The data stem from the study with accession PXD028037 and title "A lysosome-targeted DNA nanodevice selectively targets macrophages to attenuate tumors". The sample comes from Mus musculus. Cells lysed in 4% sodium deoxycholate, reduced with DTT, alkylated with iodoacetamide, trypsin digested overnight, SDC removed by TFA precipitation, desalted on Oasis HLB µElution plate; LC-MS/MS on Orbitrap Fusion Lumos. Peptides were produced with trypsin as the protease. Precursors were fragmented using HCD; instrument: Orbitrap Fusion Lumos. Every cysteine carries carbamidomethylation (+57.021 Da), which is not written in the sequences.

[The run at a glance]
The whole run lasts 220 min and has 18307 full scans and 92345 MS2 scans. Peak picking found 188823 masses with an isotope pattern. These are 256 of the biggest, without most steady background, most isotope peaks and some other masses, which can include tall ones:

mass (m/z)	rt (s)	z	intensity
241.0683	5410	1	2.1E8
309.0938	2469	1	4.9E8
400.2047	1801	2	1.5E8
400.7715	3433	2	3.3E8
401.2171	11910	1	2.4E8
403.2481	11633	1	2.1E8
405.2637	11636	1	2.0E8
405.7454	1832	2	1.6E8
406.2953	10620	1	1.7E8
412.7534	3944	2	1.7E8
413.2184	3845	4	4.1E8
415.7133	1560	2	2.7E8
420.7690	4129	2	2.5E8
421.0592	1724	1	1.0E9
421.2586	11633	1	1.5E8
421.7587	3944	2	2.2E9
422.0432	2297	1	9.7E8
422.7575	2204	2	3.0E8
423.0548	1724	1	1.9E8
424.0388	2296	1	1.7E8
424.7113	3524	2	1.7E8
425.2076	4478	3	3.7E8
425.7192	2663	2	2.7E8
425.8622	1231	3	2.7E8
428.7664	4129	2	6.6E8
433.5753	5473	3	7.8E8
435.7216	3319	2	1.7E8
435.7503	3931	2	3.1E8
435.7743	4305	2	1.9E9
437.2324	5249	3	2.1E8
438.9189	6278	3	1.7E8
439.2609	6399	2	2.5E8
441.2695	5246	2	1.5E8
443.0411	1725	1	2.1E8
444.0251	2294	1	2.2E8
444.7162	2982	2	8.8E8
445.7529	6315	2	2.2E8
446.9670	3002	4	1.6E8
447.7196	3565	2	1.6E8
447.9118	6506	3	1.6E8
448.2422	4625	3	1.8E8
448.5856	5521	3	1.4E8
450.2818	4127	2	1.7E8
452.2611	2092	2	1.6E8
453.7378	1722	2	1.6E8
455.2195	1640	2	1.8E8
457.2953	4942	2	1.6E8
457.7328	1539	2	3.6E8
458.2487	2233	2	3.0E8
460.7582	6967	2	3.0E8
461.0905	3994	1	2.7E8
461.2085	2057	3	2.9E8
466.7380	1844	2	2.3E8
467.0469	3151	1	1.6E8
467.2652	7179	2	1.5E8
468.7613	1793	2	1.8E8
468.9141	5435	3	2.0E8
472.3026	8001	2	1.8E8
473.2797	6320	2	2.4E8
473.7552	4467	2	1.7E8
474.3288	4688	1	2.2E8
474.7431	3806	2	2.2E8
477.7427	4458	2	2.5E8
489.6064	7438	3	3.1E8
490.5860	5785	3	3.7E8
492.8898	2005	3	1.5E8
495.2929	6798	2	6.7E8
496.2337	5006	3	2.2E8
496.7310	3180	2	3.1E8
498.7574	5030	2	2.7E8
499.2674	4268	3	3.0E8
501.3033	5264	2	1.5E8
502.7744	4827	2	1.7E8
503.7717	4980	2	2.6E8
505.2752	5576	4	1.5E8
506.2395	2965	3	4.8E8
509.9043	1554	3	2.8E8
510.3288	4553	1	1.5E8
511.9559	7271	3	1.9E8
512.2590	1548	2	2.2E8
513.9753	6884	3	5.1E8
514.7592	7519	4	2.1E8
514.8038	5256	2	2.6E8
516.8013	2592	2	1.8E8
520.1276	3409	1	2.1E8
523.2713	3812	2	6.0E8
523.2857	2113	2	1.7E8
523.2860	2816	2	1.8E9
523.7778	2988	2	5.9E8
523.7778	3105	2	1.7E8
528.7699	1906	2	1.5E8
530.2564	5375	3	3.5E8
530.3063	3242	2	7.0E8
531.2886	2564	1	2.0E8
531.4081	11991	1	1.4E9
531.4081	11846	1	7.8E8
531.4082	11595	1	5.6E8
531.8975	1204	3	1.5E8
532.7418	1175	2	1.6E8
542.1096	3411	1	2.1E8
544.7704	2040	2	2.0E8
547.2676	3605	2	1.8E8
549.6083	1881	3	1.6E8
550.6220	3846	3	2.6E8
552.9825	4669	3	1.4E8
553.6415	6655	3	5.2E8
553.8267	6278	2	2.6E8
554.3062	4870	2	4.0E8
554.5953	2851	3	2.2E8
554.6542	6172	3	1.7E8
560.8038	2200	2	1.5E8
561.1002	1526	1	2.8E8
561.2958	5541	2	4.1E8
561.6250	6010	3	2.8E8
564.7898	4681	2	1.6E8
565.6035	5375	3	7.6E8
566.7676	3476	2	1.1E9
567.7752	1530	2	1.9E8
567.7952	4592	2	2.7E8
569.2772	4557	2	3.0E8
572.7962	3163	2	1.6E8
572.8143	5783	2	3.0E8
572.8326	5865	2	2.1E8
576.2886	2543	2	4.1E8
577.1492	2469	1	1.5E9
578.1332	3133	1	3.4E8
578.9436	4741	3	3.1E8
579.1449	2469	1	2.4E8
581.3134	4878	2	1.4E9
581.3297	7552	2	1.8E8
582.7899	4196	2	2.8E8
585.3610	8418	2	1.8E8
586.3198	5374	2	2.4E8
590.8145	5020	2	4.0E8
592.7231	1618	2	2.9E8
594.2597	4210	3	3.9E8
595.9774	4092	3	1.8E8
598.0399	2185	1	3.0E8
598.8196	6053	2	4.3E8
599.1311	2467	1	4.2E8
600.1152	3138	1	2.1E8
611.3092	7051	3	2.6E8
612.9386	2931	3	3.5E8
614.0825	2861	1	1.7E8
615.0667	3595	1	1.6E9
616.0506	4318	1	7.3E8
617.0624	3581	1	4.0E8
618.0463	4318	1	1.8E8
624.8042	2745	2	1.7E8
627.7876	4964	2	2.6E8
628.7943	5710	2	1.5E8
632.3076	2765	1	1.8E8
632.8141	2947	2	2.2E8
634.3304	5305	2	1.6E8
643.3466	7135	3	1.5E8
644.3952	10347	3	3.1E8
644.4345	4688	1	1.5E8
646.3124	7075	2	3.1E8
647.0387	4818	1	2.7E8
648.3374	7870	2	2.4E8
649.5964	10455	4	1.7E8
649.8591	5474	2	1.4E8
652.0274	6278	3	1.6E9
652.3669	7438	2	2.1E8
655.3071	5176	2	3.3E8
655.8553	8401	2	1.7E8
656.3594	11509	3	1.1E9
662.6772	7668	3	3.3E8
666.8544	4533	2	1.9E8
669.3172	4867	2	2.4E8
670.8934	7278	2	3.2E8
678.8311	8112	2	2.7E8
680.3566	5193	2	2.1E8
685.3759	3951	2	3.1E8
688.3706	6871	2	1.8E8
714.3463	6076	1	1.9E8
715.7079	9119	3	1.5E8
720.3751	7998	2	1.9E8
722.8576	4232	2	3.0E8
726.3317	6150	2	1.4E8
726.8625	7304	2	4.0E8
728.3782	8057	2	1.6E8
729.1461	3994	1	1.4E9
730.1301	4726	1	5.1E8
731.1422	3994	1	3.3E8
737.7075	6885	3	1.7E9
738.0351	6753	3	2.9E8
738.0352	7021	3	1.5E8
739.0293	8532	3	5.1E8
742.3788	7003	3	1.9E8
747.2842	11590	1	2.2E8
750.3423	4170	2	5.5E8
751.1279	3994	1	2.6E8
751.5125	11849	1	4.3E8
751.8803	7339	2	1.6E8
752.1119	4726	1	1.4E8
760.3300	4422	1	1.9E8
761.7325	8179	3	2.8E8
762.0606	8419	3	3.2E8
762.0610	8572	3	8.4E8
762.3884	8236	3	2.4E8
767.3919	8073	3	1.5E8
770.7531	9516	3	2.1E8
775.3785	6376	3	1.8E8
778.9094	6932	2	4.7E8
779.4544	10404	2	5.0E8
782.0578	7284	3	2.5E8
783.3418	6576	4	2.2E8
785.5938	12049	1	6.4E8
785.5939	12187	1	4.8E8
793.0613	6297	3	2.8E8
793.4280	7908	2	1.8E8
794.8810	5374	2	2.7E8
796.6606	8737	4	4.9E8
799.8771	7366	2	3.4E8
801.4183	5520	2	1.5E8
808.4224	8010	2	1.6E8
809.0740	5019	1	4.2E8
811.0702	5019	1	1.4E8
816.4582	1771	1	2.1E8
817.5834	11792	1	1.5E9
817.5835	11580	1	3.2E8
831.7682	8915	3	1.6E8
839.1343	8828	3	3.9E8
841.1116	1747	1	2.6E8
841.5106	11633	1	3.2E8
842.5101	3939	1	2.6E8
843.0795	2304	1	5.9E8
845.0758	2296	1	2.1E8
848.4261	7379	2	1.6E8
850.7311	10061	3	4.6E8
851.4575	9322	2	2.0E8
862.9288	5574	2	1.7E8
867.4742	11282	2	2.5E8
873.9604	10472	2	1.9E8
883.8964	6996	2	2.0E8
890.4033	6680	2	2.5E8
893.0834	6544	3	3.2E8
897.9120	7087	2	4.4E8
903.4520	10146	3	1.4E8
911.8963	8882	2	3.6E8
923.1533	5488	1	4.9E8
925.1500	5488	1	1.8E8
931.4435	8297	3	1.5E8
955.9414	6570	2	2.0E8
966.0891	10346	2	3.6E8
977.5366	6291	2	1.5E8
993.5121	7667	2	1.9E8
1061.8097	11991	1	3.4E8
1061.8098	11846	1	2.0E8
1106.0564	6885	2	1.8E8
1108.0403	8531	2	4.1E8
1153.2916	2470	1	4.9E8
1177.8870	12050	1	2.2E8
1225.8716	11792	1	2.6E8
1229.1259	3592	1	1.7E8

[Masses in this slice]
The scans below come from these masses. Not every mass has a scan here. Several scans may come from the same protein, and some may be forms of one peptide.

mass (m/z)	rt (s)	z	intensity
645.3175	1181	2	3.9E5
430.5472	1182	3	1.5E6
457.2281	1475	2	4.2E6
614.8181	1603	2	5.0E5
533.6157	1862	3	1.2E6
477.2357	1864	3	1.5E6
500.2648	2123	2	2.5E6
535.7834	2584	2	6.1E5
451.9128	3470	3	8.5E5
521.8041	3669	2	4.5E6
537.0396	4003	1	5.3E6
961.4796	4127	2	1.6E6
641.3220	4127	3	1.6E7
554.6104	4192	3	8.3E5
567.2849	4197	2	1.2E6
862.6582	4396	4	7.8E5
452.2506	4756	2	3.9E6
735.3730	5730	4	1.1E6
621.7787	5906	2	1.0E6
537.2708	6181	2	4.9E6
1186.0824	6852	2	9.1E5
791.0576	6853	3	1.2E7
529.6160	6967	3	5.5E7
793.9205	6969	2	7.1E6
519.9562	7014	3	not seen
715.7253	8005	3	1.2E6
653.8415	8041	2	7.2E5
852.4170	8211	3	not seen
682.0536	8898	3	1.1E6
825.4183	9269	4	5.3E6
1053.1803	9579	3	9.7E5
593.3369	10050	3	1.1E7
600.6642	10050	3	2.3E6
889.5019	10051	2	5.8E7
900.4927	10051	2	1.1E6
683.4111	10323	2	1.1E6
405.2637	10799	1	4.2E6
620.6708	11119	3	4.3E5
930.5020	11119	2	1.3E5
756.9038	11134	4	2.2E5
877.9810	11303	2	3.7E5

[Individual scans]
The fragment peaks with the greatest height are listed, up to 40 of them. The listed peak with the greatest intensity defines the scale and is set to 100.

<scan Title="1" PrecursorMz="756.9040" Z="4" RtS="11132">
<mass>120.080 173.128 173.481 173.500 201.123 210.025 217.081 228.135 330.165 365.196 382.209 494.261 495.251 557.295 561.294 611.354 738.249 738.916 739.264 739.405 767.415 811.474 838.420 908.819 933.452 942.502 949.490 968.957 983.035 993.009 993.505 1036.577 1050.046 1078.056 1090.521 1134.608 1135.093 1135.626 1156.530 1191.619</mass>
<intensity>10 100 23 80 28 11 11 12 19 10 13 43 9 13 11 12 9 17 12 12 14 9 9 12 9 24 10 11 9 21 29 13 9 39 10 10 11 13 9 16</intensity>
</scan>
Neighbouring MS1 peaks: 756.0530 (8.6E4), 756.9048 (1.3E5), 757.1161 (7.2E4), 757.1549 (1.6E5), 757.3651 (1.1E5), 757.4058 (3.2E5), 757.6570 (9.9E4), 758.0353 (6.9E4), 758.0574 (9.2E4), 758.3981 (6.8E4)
Ranking:
1. SITDIINIGIGGSDLGPLMVTEALKPYSK with a sodium ion in place of a proton (+21.982 Da) (unlocalised) - 0.40
Source protein: Glucose-6-phosphate isomerase (Gpi, P06745), if the peptide is right
Ions assigned: a2 173.128 | b2 201.123 | TD internal 217.081 | IN internal 228.135 | ITD internal 330.165 | y4 494.261 | y13++ 738.916 | b7-H2O 739.405 | y14++ 767.415 | y19++ 993.009 | y19++ 13C 993.505 | y9 1036.577 | y21++ 1078.056 | y22++ 1134.608 | y10 1135.626 | y23++ 1191.619

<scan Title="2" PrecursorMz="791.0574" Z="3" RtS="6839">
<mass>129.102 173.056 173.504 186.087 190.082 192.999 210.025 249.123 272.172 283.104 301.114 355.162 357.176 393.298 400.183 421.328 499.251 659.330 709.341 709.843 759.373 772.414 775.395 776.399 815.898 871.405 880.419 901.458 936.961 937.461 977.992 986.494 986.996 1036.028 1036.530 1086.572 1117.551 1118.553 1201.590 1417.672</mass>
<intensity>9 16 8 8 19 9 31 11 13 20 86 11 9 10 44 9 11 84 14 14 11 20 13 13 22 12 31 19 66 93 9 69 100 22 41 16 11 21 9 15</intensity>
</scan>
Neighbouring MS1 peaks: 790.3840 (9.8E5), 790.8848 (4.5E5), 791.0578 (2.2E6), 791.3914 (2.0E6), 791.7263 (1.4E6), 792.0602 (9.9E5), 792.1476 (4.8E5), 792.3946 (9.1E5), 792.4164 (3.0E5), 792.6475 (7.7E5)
Ranking:
1. DGQVVLENVSEDGKELPGCLGR - 0.99
Source protein: N-acylglucosamine 2-epimerase (Renbp, P82343)
Ions assigned: b2 173.056 | GQ internal 186.087 | b3-H2O 283.104 | b3 301.114 | LEN internal 357.176 | b4 400.183 | b5 499.251 | y6 659.330 | y13++ 709.341 | y13++ 13C 709.843 | y7 772.414 | y15++ 815.898 | y16-H2O++ 871.405 | y16++ 880.419 | y8 901.458 | y17++ 936.961 | b9-NH3 937.461 | y18++ 986.494 | y18++ 13C 986.996 | y19++ 1036.028 | y19++ 13C 1036.530 | y10 1086.572 | y11 1201.590 | y13 1417.672

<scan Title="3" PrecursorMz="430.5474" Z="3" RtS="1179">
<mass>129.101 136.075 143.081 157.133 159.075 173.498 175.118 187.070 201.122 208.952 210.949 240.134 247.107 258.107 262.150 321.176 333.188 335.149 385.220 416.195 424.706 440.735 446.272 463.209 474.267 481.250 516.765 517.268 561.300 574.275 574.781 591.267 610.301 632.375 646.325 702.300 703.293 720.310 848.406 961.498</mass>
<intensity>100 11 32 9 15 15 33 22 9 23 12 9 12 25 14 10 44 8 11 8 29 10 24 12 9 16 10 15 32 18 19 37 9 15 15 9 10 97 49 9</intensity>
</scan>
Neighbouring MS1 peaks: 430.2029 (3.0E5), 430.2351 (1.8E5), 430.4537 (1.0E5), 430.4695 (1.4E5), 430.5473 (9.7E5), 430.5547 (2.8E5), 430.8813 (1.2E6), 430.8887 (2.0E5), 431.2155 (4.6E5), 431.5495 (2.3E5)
Ranking:
1. AADALKEQQCR - 0.99
Source protein: Nuclear mitotic apparatus protein 1 (Numa1, E9Q7G0)
Ions assigned: b2 143.081 | AD-CO internal 159.075 | y1 175.118 | AD internal 187.070 | b3 258.107 | y2 335.149 | y6-NH3++ 416.195 | y6++ 424.706 | y3 463.209 | y7++ 481.250 | y8++ 516.765 | y9++ 574.275 | y9++ 13C 574.781 | y4 591.267 | y5-H2O 702.300 | y5-NH3 703.293 | y5 720.310 | y6 848.406 | y7 961.498
Another precursor seems to contribute: QKAGESEDLASR, 3+, precursor 430.88. Ions: y2 262.150 | y3 333.188 | b4 385.220 | y4 446.272 | y5 561.300

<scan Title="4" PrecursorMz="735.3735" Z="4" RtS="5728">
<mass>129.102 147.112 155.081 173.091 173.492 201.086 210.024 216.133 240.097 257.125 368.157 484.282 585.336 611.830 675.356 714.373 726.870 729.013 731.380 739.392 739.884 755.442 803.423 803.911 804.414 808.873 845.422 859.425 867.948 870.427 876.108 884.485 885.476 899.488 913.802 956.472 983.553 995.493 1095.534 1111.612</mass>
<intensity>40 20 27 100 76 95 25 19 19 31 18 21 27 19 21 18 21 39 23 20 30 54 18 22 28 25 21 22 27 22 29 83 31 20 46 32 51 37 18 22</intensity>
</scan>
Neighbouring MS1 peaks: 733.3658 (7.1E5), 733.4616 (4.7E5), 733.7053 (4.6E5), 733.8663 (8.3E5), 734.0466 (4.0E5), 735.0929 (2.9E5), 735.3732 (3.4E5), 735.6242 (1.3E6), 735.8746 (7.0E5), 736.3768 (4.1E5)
Ranking:
1. AEISKLEQQCQQQQQQVEGLTHSLK - 0.90
Source protein: Nuclear mitotic apparatus protein 1 (Numa1, E9Q7G0)
Ions assigned: y1-H2O 129.102 | y1 147.112 | a2 173.091 | b2 201.086 | SK internal 216.133 | QQ internal 257.125 | y5 585.336 | y11-NH3++ 611.830 | y12-H2O++ 675.356 | y13-H2O++ 739.392 | y13-NH3++ 739.884 | y7 755.442 | y14-H2O++ 803.423 | y14-NH3++ 803.911 | y14-NH3++ 13C 804.414 | y15-NH3++ 867.948 | y8 884.485 | b8 899.488 | y16++ 956.472 | y9 983.553 | y10 1111.612

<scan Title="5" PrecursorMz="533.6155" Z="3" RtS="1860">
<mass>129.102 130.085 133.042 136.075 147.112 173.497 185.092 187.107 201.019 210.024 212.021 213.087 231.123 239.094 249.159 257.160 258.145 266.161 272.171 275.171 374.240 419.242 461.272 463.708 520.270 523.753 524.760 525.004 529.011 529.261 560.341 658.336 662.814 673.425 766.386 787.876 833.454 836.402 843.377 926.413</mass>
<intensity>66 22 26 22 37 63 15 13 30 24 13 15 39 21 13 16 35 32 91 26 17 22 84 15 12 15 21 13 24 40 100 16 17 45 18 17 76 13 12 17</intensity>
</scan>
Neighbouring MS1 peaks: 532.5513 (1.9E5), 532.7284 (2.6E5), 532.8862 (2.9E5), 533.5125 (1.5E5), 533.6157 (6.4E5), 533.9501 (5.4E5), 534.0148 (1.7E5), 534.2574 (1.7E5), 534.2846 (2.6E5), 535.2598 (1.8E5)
Ranking:
1. KHPSSTQCLVSVQK - 0.99
Source protein: Nuclear mitotic apparatus protein 1 (Numa1, E9Q7G0)
Ions assigned: y1-H2O 129.102 | y1-NH3 130.085 | imm(C(cam)) 133.042 | y1 147.112 | PS internal 185.092 | VS internal 187.107 | y2-H2O 257.160 | y2-NH3 258.145 | b2 266.161 | y2 275.171 | y3 374.240 | y4 461.272 | b8++ 463.708 | y5 560.341 | y12-H2O++ 658.336 | y6 673.425 | b7 766.386 | y7 833.454 | b8 926.413

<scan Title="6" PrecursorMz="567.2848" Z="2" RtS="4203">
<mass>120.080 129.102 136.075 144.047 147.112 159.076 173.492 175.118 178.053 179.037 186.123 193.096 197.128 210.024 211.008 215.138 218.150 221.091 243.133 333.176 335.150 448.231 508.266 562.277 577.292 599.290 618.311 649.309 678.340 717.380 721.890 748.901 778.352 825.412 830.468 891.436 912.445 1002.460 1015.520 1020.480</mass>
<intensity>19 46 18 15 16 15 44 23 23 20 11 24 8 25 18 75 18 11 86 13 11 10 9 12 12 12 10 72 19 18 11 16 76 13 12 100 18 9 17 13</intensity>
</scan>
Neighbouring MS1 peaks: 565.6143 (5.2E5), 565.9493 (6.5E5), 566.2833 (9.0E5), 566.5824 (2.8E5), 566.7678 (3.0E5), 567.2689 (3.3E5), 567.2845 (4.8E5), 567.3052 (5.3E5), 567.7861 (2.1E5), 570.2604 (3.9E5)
Ranking:
1. LEIESNICR - 0.99
Source protein: A-kinase anchor protein 10, mitochondrial (Akap10, O88845)
Ions assigned: y1 175.118 | a2 215.138 | b2 243.133 | y2 335.150 | y3 448.231 | y4 562.277 | y5 649.309 | y6 778.352 | y7 891.436 | y8-H2O 1002.460 | y8 1020.480

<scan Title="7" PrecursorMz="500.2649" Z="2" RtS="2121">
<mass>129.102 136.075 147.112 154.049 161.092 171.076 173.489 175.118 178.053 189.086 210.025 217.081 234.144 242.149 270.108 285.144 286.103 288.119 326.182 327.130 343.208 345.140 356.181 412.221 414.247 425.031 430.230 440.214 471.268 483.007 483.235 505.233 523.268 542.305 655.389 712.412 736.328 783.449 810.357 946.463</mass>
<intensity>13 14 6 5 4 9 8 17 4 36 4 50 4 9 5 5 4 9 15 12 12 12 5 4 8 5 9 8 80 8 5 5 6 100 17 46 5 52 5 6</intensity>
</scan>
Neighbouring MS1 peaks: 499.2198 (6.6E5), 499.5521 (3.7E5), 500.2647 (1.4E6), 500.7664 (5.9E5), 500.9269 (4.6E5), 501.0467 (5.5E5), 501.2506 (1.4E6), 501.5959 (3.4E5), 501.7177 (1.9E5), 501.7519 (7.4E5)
Ranking:
1. SEAGLAGAPAR - 0.99
Source protein: AP-3 complex subunit sigma-1 (Ap3s1, Q9DCR2)
Ions assigned: y1 175.118 | a2 189.086 | b2 217.081 | AGL internal 242.149 | b3-H2O 270.108 | b3 288.119 | y3-NH3 326.182 | b4-H2O 327.130 | y3 343.208 | b4 345.140 | y4 414.247 | b5-H2O 440.214 | y5 471.268 | y6 542.305 | y7 655.389 | y8 712.412 | y9 783.449

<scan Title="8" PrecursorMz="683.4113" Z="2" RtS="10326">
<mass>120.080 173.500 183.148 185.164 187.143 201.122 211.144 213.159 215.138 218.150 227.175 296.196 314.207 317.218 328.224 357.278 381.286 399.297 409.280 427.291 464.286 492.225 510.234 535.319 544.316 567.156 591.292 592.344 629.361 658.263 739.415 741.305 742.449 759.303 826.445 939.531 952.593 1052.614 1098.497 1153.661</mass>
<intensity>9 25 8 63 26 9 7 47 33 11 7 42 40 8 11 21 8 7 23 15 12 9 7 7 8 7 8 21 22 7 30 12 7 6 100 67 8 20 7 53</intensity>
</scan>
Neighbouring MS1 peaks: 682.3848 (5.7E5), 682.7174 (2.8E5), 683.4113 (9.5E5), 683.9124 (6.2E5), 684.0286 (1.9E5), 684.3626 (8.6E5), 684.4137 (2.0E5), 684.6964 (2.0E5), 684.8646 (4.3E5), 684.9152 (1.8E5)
Ranking:
1. IVTLISFGAFVAK - 0.99
Source protein: Induced myeloid leukemia cell differentiation protein Mcl-1 homolog (Mcl1, P97287)
Ions assigned: imm(F) 120.080 | a2 185.164 | TL-CO internal 187.143 | y2-NH3 201.122 | b2 213.159 | TL internal 215.138 | y2 218.150 | LI internal 227.175 | b3-H2O 296.196 | b3 314.207 | y3 317.218 | TLI internal 328.224 | a4 399.297 | b4-H2O 409.280 | b4 427.291 | y4 464.286 | y5 535.319 | y6 592.344 | y7 739.415 | y8 826.445 | y9 939.531 | y10 1052.614 | y11 1153.661

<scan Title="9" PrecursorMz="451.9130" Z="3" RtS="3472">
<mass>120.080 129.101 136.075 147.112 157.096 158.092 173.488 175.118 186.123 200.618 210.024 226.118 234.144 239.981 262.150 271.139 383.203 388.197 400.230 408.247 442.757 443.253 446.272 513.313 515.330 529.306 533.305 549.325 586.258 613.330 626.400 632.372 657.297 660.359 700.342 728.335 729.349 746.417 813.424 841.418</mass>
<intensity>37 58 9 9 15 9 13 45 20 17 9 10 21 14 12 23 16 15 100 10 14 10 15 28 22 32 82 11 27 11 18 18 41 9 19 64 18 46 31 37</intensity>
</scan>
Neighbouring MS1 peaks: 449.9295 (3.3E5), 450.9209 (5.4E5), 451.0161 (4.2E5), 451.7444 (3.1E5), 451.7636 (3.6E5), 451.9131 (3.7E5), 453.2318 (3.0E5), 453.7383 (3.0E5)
Ranking:
1. REGGGEAALLPGAR - 0.90
Source protein: Induced myeloid leukemia cell differentiation protein Mcl-1 homolog (Mcl1, P97287)
Ions assigned: y1-NH3 158.092 | y1 175.118 | y4++ 200.618 | PGA internal 226.118 | y4-NH3 383.203 | y4 400.230 | y5 513.313 | b6 586.258 | y6 626.400 | b7 657.297 | a8 700.342 | b8 728.335 | a9 813.424 | b9 841.418
Another precursor seems to contribute: GVNVSALSR, 2+, precursor 451.76. Ions: b2 157.096 | y2 262.150 | b3 271.139 | y4 446.272 | y5 533.305 | y6 632.372 | y7 746.417

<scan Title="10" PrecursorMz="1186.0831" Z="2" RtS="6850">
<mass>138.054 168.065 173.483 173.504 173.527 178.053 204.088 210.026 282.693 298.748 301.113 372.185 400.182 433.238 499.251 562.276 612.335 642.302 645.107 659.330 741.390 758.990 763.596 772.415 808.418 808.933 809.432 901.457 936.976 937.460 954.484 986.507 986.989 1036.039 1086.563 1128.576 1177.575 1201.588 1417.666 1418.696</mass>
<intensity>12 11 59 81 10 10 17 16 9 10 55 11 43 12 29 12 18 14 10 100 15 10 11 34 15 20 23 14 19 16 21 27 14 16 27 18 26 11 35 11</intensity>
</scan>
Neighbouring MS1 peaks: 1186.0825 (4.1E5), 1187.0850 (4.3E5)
Same neutral mass as scan 2, at another charge and at about the same time. The peaks in common include that scan's y7, y8, y10, y11, y13, y17++, y18++ and y19++.
Ranking:
1. DGQVVLENVSEDGKELPGCLGR - 0.99
Source protein: N-acylglucosamine 2-epimerase (Renbp, P82343)
Ions assigned: b3 301.113 | a4 372.185 | b4 400.182 | b5 499.251 | y5 562.276 | b6 612.335 | y6-NH3 642.302 | y6 659.330 | b7 741.390 | y7 772.415 | y8 901.457 | y17++ 936.976 | b9-NH3 937.460 | b9 954.484 | y18++ 986.507 | y19++ 1036.039 | y10 1086.563 | y21++ 1128.576 | prec-NH3++ 1177.575 | y11 1201.588 | y13 1417.666

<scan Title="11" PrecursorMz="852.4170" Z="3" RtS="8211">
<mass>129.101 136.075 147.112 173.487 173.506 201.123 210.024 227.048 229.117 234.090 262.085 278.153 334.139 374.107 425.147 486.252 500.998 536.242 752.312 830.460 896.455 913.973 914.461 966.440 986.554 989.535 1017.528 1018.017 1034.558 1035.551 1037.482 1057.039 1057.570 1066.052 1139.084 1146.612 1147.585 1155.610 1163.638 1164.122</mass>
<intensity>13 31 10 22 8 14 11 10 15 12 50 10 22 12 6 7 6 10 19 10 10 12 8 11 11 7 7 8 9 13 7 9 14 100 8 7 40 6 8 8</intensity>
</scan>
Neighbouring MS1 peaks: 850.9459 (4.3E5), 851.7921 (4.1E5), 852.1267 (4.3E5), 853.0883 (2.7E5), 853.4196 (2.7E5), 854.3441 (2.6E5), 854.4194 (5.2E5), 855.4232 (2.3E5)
Ranking:
1. TCYPLESRPTLSLATITDEEMK - 0.90
Source protein: Nuclear mitotic apparatus protein 1 (Numa1, E9Q7G0)
Ions assigned: y1-H2O 129.101 | imm(Y) 136.075 | y1 147.112 | LS internal 201.123 | a2 234.090 | b2 262.085 | y2 278.153 | b3 425.147 | y4 536.242 | y6 752.312 | y16++ 896.455 | y8 966.440 | y18++ 1017.528 | y9 1037.482 | y19-H2O++ 1057.039 | y19++ 1066.052 | y20-NH3++ 1139.084 | y20++ 1147.585

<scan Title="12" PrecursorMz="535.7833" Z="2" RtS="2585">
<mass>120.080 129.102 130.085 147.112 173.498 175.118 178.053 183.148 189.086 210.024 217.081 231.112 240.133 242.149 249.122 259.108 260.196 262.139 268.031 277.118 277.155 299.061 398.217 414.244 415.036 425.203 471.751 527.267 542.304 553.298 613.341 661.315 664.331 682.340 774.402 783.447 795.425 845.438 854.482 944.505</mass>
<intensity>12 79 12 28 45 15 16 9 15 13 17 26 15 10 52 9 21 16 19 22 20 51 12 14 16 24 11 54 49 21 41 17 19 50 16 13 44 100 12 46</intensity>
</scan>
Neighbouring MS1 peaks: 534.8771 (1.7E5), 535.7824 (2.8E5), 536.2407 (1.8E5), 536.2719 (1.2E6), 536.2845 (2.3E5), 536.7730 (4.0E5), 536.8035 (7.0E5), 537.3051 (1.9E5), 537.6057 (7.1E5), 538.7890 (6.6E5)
Relative to scan 7, the neutral mass is about 71.04 Da heavier. Recurring here: scan 7's b2. Moved by the same mass: that scan's y3 to 414.244 (y4 here), y5 to 542.304 (y6 here), y6 to 613.341 (y7 here), y8 to 783.447 (y9 here), y9 to 854.482 (y10 here).
Ranking:
1. SEAGLAGAPARA - 0.90
Source protein: AP-3 complex subunit sigma-1 (Ap3s1, Q9DCR2)
Ions assigned: a2 189.086 | b2 217.081 | y4 414.244 | prec-NH3++ 527.267 | y6 542.304 | y7 613.341 | y9 783.447 | y10 854.482

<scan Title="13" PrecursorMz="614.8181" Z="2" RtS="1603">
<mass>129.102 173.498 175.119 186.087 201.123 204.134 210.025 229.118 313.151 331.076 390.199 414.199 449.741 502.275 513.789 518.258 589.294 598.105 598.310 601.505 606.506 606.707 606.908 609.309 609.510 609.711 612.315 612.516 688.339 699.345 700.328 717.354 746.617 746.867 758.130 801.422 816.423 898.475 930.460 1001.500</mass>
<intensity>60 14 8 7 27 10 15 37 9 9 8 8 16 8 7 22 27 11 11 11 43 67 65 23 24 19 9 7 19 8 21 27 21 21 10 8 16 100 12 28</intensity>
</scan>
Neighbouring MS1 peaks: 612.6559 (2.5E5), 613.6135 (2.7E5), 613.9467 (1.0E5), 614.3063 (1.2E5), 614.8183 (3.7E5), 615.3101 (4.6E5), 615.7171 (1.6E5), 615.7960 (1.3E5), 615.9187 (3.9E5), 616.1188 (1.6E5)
Ranking:
1. DSKPLGEAGAAGR - 0.99
Source protein: Induced myeloid leukemia cell differentiation protein Mcl-1 homolog (Mcl1, P97287)
Ions assigned: y1 175.119 | b3-H2O 313.151 | y10++ 449.741 | y6 502.275 | y11++ 513.789 | y8 688.339 | y9 801.422 | y10 898.475
Another precursor seems to contribute: VEANVQAGAGEGK, 2+, precursor 615.31. Ions: y2 204.134 | b2 229.118 | y4 390.199 | b4 414.199 | y6 518.258 | y7 589.294 | y8 717.354 | y9 816.423 | y10 930.460 | y11 1001.500

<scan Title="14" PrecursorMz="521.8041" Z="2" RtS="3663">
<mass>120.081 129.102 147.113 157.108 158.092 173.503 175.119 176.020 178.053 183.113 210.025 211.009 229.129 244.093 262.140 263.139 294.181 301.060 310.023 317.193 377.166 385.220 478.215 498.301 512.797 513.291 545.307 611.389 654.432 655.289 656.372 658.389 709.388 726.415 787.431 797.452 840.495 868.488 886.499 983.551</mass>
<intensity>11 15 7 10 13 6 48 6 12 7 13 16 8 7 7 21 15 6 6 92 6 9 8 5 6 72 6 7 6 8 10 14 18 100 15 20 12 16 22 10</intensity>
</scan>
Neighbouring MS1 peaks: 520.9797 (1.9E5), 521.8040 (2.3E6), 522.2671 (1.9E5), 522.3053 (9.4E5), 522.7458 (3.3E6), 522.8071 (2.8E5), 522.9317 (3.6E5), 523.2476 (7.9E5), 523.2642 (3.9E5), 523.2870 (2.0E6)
Ranking:
1. RVELLDAAR - 0.99
Source protein: N-acylglucosamine 2-epimerase (Renbp, P82343)
Ions assigned: y1-H2O 157.108 | y1-NH3 158.092 | y1 175.119 | y2-NH3 229.129 | y3 317.193 | b3 385.220 | b4 498.301 | prec-H2O++ 512.797 | prec-NH3++ 513.291 | y5 545.307 | b5 611.389 | y6 658.389 | b6-NH3 709.388 | b6 726.415 | y7 787.431 | b7 797.452 | a8 840.495 | b8 868.488 | y8 886.499

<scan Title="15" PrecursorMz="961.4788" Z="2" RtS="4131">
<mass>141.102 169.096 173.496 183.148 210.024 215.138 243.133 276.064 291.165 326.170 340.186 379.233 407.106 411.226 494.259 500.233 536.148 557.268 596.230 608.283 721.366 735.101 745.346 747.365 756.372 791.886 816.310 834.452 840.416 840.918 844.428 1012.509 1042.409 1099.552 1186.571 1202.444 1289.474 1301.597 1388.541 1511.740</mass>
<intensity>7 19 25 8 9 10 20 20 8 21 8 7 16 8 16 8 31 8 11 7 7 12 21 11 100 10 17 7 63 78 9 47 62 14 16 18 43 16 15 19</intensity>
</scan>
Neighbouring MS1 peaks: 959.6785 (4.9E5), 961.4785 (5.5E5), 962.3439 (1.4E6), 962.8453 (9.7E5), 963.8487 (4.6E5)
Ranking:
1. LEPAPLDSSPAVSTHEGSK - 0.99
Source protein: N-acylglucosamine 2-epimerase (Renbp, P82343)
Ions assigned: PA-CO internal 141.102 | PA internal 169.096 | a2 215.138 | b2 243.133 | y3 291.165 | PLD internal 326.170 | b3 340.186 | PAPL internal 379.233 | b4 411.226 | PAPLD internal 494.259 | PLDSS internal 500.233 | y5 557.268 | y7 745.346 | y15-H2O++ 747.365 | y15++ 756.372 | y16++ 791.886 | y17++ 840.416 | y17++ 13C 840.918 | y8 844.428 | y10 1012.509 | y11 1099.552 | y12 1186.571 | y13 1301.597 | y15 1511.740
Another precursor seems to contribute: CDMEVSCPEGYTCCR, 2+, precursor 962.34. Ions: b2 276.064 | b3 407.106 | b4 536.148 | y4 596.230 | y6 816.310 | y8 1042.409 | y9 1202.444 | y10 1289.474 | y11 1388.541

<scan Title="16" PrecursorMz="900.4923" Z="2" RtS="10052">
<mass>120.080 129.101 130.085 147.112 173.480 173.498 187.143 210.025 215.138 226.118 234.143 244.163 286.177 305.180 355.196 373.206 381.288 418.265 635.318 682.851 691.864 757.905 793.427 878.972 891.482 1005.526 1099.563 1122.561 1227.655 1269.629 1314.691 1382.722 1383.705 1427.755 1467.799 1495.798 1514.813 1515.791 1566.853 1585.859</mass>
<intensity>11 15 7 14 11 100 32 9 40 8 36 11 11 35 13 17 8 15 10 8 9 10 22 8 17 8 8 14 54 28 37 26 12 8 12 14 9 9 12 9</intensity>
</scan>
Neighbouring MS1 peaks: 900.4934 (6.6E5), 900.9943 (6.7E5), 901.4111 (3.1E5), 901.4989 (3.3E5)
Ranking:
1. TLASLSPETSLFIIASK plus a sodium ion in place of a proton (+21.982 Da), site not determined - 0.90
Source protein: Glucose-6-phosphate isomerase (Gpi, P06745)
Ions assigned: imm(F) 120.080 | y1-H2O 129.101 | y1-NH3 130.085 | y1 147.112 | a2 187.143 | b2 215.138 | y2 234.143 | b3 286.177 | y3 305.180 | b4-H2O 355.196 | b4 373.206 | y4 418.265 | y14++ 757.905 | y15++ 793.427 | prec-H2O++ 891.482 | b11 1122.561 | y11 1227.655 | b12 1269.629 | y12 1314.691 | b13 1382.722 | y13 1427.755 | a14 1467.799 | b14 1495.798 | y14 1514.813 | b15 1566.853 | y15 1585.859

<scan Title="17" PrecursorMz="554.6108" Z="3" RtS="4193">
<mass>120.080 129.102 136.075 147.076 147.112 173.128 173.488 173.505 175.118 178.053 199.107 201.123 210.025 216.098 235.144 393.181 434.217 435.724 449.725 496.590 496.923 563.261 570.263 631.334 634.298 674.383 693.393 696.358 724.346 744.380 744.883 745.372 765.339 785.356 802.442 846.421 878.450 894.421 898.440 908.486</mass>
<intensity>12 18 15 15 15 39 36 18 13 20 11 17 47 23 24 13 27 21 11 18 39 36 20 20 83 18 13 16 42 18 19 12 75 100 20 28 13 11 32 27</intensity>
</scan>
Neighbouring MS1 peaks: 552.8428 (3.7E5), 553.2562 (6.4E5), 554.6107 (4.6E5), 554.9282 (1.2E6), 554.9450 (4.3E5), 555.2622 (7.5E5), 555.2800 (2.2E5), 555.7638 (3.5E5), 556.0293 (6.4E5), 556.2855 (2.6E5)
Ranking:
1. SSPEGATMVQEELRK - 0.90
Source protein: Nesprin-3 (Syne3, Q4FZC9)
Ions assigned: y1-H2O 129.102 | a2 147.076 | y1 147.112 | y13+++ 496.590 | y11++ 631.334 | y5 674.383 | y13++ 744.380 | y13++ 13C 744.883 | y6 802.442
Another precursor seems to contribute: SQSRPNDIMAEVCR, 3+, precursor 554.93. Ions: y1 175.118 | b2 216.098 | y3 434.217 | y4 563.261 | y5 634.298 | y6 765.339 | b7 785.356 | b8 898.440

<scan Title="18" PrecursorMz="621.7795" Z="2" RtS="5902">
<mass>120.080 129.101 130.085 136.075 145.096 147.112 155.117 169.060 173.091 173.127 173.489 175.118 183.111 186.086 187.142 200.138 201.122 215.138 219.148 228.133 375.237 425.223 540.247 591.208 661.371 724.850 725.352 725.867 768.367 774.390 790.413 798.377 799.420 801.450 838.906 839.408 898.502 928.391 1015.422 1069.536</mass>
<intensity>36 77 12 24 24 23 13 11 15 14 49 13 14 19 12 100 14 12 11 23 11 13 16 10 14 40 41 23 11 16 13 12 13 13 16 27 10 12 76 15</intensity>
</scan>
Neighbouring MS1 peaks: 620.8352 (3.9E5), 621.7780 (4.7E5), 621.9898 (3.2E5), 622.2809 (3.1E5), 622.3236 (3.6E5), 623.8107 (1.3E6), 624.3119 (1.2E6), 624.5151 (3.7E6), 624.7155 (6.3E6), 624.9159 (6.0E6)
Ranking:
1. NISCEVDMFK - 0.99
Source protein: Polyribonucleotide nucleotidyltransferase 1, mitochondrial (Pnpt1, Q8K1R3)
Ions assigned: imm(F) 120.080 | y1-H2O 129.101 | y1-NH3 130.085 | y1 147.112 | a2 200.138 | b2 228.133 | y3 425.223 | y4 540.247 | y6 768.367 | y7 928.391 | y8 1015.422

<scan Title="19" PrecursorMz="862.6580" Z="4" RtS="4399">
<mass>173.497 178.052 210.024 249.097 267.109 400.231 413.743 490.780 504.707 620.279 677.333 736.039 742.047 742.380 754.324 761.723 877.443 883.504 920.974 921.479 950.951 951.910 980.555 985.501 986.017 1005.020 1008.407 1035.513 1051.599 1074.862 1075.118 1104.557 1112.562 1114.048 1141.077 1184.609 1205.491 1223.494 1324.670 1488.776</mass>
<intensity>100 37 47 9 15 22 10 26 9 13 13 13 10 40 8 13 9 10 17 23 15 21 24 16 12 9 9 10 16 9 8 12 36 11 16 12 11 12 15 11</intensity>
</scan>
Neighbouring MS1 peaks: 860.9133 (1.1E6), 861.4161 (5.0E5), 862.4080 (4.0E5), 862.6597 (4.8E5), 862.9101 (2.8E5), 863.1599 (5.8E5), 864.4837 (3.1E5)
Ranking:
1. EHPAGGASGEDASGPGTQSETAGKTDAPGPELQALR selected as M+1 - 0.90
Source protein: Nuclear mitotic apparatus protein 1 (Numa1, E9Q7G0)
Ions assigned: b2-H2O 249.097 | b2 267.109 | y7++ 413.743 | y9++ 490.780 | b11++ 504.707 | b7 620.279 | y22+++ 742.047 | y22+++ 13C 742.380 | y8 883.504 | y18++ 920.974 | y18++ 13C 921.479 | y9 980.555 | b11 1008.407 | y10 1051.599 | y22++ 1112.562 | y23++ 1141.077 | y24++ 1184.609 | b14-H2O 1205.491 | b14 1223.494

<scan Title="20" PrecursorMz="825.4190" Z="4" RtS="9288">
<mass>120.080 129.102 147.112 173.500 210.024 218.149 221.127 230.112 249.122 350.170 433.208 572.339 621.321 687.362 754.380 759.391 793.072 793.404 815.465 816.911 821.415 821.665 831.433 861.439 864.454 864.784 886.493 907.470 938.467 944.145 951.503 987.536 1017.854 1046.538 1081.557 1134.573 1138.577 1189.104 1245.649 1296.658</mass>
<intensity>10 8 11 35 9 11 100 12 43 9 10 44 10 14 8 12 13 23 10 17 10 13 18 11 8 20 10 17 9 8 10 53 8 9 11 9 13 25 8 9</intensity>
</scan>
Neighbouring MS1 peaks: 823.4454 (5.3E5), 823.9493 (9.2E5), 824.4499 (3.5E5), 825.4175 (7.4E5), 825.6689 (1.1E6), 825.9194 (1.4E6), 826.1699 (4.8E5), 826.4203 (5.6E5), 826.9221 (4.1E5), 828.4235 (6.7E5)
Ranking:
1. TFTTQETITNAETAKEWFLEAAKDPSAVAK - 0.99
Source protein: Glucose-6-phosphate isomerase (Gpi, P06745)
Ions assigned: imm(F) 120.080 | y1-H2O 129.102 | y1 147.112 | y2 218.149 | a2 221.127 | TQ internal 230.112 | b2 249.122 | b3 350.170 | b4-H2O 433.208 | y6 572.339 | y7 687.362 | y21+++ 759.391 | y22+++ 793.072 | y22+++ 13C 793.404 | y8 815.465 | y15++ 831.433 | y24+++ 864.454 | y24+++ 13C 864.784 | y9 886.493 | y25+++ 907.470 | y20++ 1081.557 | y21++ 1138.577 | y22++ 1189.104 | y23++ 1245.649

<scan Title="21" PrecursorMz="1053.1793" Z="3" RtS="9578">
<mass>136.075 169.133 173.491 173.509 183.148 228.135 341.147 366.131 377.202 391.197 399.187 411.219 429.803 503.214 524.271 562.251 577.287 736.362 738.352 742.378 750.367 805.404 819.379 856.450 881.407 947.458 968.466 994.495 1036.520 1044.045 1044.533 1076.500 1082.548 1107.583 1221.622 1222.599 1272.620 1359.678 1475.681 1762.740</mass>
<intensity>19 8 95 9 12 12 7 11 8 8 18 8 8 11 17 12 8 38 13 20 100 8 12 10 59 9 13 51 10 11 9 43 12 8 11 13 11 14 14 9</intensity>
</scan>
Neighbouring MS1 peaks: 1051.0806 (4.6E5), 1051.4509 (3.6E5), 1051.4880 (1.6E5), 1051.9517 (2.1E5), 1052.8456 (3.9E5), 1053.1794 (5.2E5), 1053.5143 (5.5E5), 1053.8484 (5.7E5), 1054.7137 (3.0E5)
Ranking: unidentified
Part of the spectrum fits: VVLHDGDPNEPVSDYINANIIMPEFETK, 3+, precursor 1052.84. Ions: y3 377.202 | y4 524.271 | b7 736.362 | y6 750.367 | y7 881.407 | b9 947.458 | y8 994.495 | b10 1076.500 | y10 1221.622 | b12 1272.620

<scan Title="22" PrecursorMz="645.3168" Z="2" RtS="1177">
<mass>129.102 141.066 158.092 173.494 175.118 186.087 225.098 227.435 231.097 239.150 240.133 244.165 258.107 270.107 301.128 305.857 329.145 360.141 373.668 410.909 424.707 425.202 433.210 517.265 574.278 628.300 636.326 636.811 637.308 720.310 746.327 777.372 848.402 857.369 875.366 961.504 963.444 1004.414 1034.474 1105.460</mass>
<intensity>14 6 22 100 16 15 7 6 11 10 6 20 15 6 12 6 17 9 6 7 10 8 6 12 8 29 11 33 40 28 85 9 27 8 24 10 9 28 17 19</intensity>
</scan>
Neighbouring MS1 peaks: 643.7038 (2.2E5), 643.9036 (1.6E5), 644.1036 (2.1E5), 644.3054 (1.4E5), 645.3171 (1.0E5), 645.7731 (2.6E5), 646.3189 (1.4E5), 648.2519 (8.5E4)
Same neutral mass as scan 3, at another charge and at about the same time. Shared peaks include that scan's b3, y1, y5, y6, y6++ and y9++.
Ranking:
1. AADALKEQQCR - 0.99
Source protein: Nuclear mitotic apparatus protein 1 (Numa1, E9Q7G0)
Ions assigned: y1-NH3 158.092 | y1 175.118 | b3 258.107 | b4 329.145 | y6++ 424.707 | y9++ 574.278 | prec-NH3++ 636.811 | prec-NH3++ 13C 637.308 | y5 720.310 | y6 848.402

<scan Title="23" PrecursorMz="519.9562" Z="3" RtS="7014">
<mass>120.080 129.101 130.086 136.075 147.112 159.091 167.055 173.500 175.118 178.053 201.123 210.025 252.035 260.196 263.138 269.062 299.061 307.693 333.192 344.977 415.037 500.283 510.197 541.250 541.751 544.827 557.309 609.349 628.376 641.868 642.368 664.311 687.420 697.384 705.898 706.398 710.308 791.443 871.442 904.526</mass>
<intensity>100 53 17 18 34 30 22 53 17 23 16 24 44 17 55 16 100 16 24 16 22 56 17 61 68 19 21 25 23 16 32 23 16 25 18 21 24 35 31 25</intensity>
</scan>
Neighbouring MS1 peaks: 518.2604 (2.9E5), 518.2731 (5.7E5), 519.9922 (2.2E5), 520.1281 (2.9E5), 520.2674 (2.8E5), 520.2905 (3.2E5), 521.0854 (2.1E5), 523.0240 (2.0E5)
Ranking:
1. FQRPLNDLQLWK - 0.99
Source protein: Nesprin-3 (Syne3, Q4FZC9)
Ions assigned: imm(F) 120.080 | y1-H2O 129.101 | y1-NH3 130.086 | y1 147.112 | imm(W) 159.091 | y2 333.192 | y4-NH3 557.309 | y10++ 641.868 | b5 642.368 | y5 687.420 | y11++ 705.898 | y11++ 13C 706.398 | b7 871.442

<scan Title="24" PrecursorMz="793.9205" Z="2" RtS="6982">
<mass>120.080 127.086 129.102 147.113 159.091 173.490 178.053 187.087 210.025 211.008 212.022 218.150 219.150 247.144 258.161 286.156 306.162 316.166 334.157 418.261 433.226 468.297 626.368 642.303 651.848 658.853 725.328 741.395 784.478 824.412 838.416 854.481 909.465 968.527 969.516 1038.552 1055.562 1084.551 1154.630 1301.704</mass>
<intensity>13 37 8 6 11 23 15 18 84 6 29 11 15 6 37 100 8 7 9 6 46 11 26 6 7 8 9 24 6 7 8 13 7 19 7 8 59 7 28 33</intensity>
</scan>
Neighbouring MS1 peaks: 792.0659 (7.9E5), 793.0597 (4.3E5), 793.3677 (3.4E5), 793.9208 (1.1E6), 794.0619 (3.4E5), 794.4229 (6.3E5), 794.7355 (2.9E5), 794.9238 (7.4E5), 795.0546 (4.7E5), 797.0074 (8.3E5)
Ranking:
1. VWFVSNIDGTHIAK - 0.99
Source protein: Glucose-6-phosphate isomerase (Gpi, P06745)
Ions assigned: imm(F) 120.080 | y1-H2O 129.102 | y1 147.113 | imm(W) 159.091 | y2 218.150 | FV-CO internal 219.150 | FV internal 247.144 | a2 258.161 | b2 286.156 | WF-CO internal 306.162 | WF internal 334.157 | b3 433.226 | y4 468.297 | y6 626.368 | y7 741.395 | y8 854.481 | y9 968.527 | y10 1055.562 | y11 1154.630 | y12 1301.704

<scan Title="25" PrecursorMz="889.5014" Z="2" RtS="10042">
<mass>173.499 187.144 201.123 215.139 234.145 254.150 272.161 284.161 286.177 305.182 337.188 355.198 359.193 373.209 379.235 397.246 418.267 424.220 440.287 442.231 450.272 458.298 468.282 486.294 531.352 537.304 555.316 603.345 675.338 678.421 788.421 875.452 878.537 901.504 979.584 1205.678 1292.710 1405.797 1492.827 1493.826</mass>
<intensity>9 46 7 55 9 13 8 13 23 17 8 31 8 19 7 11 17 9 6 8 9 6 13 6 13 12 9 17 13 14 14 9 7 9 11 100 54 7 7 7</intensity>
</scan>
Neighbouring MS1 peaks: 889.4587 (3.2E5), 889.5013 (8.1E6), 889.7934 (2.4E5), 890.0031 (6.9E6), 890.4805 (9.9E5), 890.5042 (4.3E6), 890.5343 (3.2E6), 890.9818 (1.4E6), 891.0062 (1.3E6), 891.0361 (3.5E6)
Relative to scan 16, the neutral mass is about 21.98 Da lighter. The peaks in common include that scan's b2, b3, b4, y2, y3 and y4. Moved by the same mass: that scan's y11 to 1205.678, y12 to 1292.710, y13 to 1405.797, y14 to 1492.827.
Ranking:
1. TLASLSPETSLFIIASK - 0.99
Source protein: Glucose-6-phosphate isomerase (Gpi, P06745)
Ions assigned: a2 187.144 | SL internal 201.123 | b2 215.139 | y2 234.145 | LAS-H2O internal 254.150 | LAS internal 272.161 | b3 286.177 | y3 305.182 | b4-H2O 355.198 | ASLS internal 359.193 | b4 373.209 | y4 418.267 | a5 458.298 | b5-H2O 468.282 | b5 486.294 | y5 531.352 | b6-H2O 555.316 | y11++ 603.345 | PETSLF internal 675.338 | y6 678.421 | y8 878.537 | y9 979.584 | y11 1205.678 | y12 1292.710 | y13 1405.797 | y14 1492.827 | y14 13C 1493.826

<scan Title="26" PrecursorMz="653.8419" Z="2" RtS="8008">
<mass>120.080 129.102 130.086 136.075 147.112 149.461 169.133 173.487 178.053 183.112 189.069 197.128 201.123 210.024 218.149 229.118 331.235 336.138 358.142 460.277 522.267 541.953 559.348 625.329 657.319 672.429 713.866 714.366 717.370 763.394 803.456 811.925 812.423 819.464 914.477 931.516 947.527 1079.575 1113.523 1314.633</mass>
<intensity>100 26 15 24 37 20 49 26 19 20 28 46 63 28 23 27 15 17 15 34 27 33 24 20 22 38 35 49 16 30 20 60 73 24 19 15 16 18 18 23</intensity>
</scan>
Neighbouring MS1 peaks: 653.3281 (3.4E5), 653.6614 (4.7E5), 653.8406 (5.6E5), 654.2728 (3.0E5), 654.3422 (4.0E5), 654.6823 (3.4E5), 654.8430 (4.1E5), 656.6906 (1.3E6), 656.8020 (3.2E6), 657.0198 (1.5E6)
Ranking:
1. EVMQM(+15.99)LVELAK - 0.65
2. EVM(+15.99)QMLVELAK - 0.35
Too few site-determining ions to place the modification firmly.
Source protein: Glucose-6-phosphate isomerase (Gpi, P06745)
Ions assigned for the first candidate: y1-H2O 129.102 | y1-NH3 130.086 | y1 147.112 | a2 201.123 | y2 218.149 | b2 229.118 | y3 331.235 | y4 460.277 | y5 559.348 | y6 672.429 | y7 819.464 | y8 947.527

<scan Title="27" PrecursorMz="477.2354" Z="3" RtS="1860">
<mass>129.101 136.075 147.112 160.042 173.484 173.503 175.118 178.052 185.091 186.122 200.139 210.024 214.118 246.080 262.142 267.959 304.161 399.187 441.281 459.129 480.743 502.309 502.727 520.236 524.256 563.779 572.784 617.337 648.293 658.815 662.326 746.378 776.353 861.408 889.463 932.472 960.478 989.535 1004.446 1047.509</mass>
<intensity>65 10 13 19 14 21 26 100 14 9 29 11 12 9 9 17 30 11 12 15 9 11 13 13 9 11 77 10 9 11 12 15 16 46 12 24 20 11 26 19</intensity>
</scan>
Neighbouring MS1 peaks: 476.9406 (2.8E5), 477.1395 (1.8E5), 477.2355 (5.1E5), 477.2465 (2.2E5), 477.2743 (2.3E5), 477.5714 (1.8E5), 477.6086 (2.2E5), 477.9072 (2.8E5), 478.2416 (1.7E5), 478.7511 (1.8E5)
Ranking:
1. IGDPSVDEDAQKR - 0.99
Source protein: Nesprin-3 (Syne3, Q4FZC9)
Ions assigned: y1 175.118 | DPSV internal 399.187 | y8++ 480.743 | y4 502.309 | y9++ 524.256 | y10-H2O++ 563.779 | y10++ 572.784 | y5 617.337 | y12++ 658.815 | y6 746.378 | y7 861.408 | y8 960.478 | y9 1047.509

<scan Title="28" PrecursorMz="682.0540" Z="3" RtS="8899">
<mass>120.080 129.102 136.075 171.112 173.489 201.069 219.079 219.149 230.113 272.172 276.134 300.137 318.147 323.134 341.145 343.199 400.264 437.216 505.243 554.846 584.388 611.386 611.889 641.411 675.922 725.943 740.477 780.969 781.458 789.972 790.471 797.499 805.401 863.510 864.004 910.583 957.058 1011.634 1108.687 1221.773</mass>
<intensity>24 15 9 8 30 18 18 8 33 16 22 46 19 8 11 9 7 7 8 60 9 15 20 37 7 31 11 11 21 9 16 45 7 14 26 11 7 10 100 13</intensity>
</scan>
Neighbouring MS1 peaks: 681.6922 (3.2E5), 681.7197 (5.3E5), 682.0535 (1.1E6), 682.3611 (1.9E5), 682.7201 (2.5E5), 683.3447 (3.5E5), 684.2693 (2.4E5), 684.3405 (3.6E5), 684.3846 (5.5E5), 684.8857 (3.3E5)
Ranking: unknown
Part of the spectrum fits: MSVFQTQLPTLGVGALKPR, 3+, precursor 681.72. Ions: b2 219.079 | y2 272.172 | b3 318.147 | y3 400.264 | y5 584.388 | y6 641.411 | y7 740.477 | y8 797.499 | y9 910.583 | y10 1011.634 | y11 1108.687 | y12 1221.773

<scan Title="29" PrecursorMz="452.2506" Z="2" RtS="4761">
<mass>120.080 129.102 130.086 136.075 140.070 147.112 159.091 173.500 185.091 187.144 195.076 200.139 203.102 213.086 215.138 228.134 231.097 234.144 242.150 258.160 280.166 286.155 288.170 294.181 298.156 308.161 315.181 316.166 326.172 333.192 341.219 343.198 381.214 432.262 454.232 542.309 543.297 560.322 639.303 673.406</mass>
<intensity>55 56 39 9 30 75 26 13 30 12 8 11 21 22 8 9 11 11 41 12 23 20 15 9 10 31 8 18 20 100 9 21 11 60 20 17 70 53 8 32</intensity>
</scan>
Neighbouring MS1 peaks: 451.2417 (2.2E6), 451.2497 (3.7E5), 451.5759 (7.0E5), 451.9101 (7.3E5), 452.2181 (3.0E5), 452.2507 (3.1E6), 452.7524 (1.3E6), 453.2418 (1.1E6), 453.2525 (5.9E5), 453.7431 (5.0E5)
Ranking:
1. ETLQVWK - 0.99
Source protein: N-acylglucosamine 2-epimerase (Renbp, P82343)
Ions assigned: y1-H2O 129.102 | y1-NH3 130.086 | y1 147.112 | imm(W) 159.091 | TL-CO internal 187.144 | QV-CO internal 200.139 | a2 203.102 | b2-H2O 213.086 | TL internal 215.138 | QV internal 228.134 | b2 231.097 | LQ internal 242.150 | VW-CO internal 258.160 | VW internal 286.155 | y2-H2O 315.181 | y2-NH3 316.166 | b3-H2O 326.172 | y2 333.192 | LQV internal 341.219 | TLQ internal 343.198 | y3 432.262 | b4-H2O 454.232 | y4-H2O 542.309 | y4-NH3 543.297 | y4 560.322 | y5 673.406

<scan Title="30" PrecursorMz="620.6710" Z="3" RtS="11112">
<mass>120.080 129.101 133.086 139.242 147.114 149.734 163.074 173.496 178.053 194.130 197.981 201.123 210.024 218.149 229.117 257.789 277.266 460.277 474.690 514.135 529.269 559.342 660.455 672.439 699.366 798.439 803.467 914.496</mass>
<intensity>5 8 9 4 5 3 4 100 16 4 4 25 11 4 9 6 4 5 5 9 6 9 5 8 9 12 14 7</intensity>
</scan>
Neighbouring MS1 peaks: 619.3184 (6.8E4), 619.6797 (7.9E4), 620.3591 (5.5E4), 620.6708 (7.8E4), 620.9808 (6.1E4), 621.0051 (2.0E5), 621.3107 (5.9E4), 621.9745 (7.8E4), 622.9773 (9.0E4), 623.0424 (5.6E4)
Ranking:
1. N(+0.98)LVNKEVMQMLVELAK - 0.95
Source protein: Glucose-6-phosphate isomerase (Gpi, P06745)
Ions assigned: y1-H2O 129.101 | y1 147.114 | a2 201.123 | y2 218.149 | b2 229.117 | y4 460.277 | b9++ 529.269 | y5 559.342 | y6 672.439 | b6 699.366 | b7 798.439 | y7 803.467 | y8-NH3 914.496

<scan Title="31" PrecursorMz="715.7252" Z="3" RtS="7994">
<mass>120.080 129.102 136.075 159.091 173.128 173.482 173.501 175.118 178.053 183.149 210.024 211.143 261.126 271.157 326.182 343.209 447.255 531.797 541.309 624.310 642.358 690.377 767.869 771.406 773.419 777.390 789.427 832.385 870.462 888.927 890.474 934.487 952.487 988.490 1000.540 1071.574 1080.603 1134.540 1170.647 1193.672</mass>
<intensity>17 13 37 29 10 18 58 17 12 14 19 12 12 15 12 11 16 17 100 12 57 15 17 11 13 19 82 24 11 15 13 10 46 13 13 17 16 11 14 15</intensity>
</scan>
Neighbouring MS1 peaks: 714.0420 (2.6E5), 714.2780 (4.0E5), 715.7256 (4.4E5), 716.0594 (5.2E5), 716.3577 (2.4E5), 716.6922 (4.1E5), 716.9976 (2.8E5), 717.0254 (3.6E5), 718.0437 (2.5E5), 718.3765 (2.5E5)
Ranking:
1. LPPKVESLESLYFTPTPAR - 0.90
Source protein: Nuclear mitotic apparatus protein 1 (Numa1, E9Q7G0)
Ions assigned: imm(F) 120.080 | imm(Y) 136.075 | y1 175.118 | a2 183.149 | b2 211.143 | y5++ 271.157 | y3-NH3 326.182 | y3 343.209 | b10-H2O++ 531.797 | y5 541.309 | y6 642.358 | y7-H2O 771.406 | y7 789.427 | y8-H2O 934.487 | y8 952.487 | b10 1080.603 | b11 1193.672

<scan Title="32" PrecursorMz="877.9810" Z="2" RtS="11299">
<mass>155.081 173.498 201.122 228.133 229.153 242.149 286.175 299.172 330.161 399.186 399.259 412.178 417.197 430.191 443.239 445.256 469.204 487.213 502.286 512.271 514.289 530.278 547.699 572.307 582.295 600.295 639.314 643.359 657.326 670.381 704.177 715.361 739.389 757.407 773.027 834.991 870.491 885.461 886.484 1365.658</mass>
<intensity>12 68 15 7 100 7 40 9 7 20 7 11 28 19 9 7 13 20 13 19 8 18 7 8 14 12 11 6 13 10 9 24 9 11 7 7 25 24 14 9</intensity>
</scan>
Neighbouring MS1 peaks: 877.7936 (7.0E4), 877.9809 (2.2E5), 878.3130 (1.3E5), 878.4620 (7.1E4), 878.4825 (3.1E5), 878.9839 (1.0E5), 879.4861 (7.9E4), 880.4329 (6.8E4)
Ranking:
1. SITDIINIGIGGSDLGPL - 0.99
Source protein: Glucose-6-phosphate isomerase (Gpi, P06745)
Ions assigned: GP internal 155.081 | b2 201.122 | IN internal 228.133 | y2 229.153 | y3 286.175 | b4-H2O 399.186 | y4 399.259 | b4 417.197 | a5 502.286 | b5-H2O 512.271 | y5 514.289 | b5 530.278 | b6 643.359 | y8 715.361 | b7-H2O 739.389 | b7 757.407 | b8 870.491 | y10 885.461

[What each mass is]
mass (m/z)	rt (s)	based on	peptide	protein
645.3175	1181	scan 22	AADALKEQQCR	Numa1
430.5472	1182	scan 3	AADALKEQQCR	Numa1
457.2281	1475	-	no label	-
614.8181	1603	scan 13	DSKPLGEAGAAGR	Mcl1
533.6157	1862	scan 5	KHPSSTQCLVSVQK	Numa1
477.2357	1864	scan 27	IGDPSVDEDAQKR	Syne3
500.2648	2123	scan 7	SEAGLAGAPAR	Ap3s1
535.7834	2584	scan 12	SEAGLAGAPARA	Ap3s1
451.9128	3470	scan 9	REGGGEAALLPGAR	Mcl1
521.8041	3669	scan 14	RVELLDAAR	Renbp
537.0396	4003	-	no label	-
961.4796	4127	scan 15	LEPAPLDSSPAVSTHEGSK	Renbp
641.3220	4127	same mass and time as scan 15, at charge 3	LEPAPLDSSPAVSTHEGSK	Renbp
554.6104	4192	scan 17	SSPEGATMVQEELRK	Syne3
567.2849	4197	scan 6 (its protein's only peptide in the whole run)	LEIESNICR	Akap10 (rests on one peptide)
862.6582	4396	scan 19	EHPAGGASGEDASGPGTQSETAGKTDAPGPELQALR selected as M+1	Numa1
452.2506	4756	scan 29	ETLQVWK	Renbp
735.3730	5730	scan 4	AEISKLEQQCQQQQQQVEGLTHSLK	Numa1
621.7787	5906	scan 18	NISCEVDMFK	Pnpt1
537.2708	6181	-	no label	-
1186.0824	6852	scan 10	DGQVVLENVSEDGKELPGCLGR	Renbp
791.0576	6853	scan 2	DGQVVLENVSEDGKELPGCLGR	Renbp
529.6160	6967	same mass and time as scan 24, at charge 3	VWFVSNIDGTHIAK	Gpi
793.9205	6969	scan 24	VWFVSNIDGTHIAK	Gpi
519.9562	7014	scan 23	FQRPLNDLQLWK	Syne3
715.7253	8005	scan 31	LPPKVESLESLYFTPTPAR	Numa1
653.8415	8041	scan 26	EVMQM(+15.99)LVELAK (site uncertain)	Gpi
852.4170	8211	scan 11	TCYPLESRPTLSLATITDEEMK	Numa1
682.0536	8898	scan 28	no label	-
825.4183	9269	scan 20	TFTTQETITNAETAKEWFLEAAKDPSAVAK	Gpi
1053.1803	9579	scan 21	no label	-
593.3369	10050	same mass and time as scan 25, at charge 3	TLASLSPETSLFIIASK	Gpi
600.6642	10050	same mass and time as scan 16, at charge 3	TLASLSPETSLFIIASK, carrying a sodium ion in place of a proton (+21.982 Da) at an undetermined site	Gpi
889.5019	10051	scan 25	TLASLSPETSLFIIASK	Gpi
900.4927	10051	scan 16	TLASLSPETSLFIIASK, carrying a sodium ion in place of a proton (+21.982 Da) at an undetermined site	Gpi
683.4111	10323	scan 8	IVTLISFGAFVAK	Mcl1
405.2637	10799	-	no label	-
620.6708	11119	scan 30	N(+0.98)LVNKEVMQMLVELAK	Gpi
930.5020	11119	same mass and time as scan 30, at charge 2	N(+0.98)LVNKEVMQMLVELAK	Gpi
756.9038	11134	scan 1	SITDIINIGIGGSDLGPLMVTEALKPYSK + a sodium ion in place of a proton (+21.982 Da) (site open) (only a guess)	Gpi, if the peptide is right
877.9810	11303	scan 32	SITDIINIGIGGSDLGPL	Gpi

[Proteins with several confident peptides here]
- Scans 2, 10, 14, 15 and 29: 4 peptides of N-acylglucosamine 2-epimerase (Renbp, P82343). These scans cover residues 6-12, 77-85, 221-242 and 401-419 of its 419 residues.
- Scans 3, 4, 5, 11, 19, 22 and 31: 6 peptides of Nuclear mitotic apparatus protein 1 (Numa1, E9Q7G0). These scans cover residues 73-86, 719-729, 1087-1147, 1745-1763 and 1918-1939 of its 2094 residues.
- Scans 7 and 12: 2 peptides of AP-3 complex subunit sigma-1 (Ap3s1, Q9DCR2). These scans cover residues 150-161 of its 193 residues.
- Scans 8, 9 and 13: 3 peptides of Induced myeloid leukemia cell differentiation protein Mcl-1 homolog (Mcl1, P97287). These scans cover residues 42-55, 176-188 and 245-257 of its 331 residues.
- Scans 16, 20, 24, 25, 26, 30 and 32: 6 peptides of Glucose-6-phosphate isomerase (Gpi, P06745). These scans cover residues 58-73, 148-165 and 181-241 of its 558 residues. Scan 1 may belong here too.
- Scans 17, 23 and 27: 3 peptides of Nesprin-3 (Syne3, Q4FZC9). These scans cover residues 184-196, 444-455 and 717-731 of its 975 residues.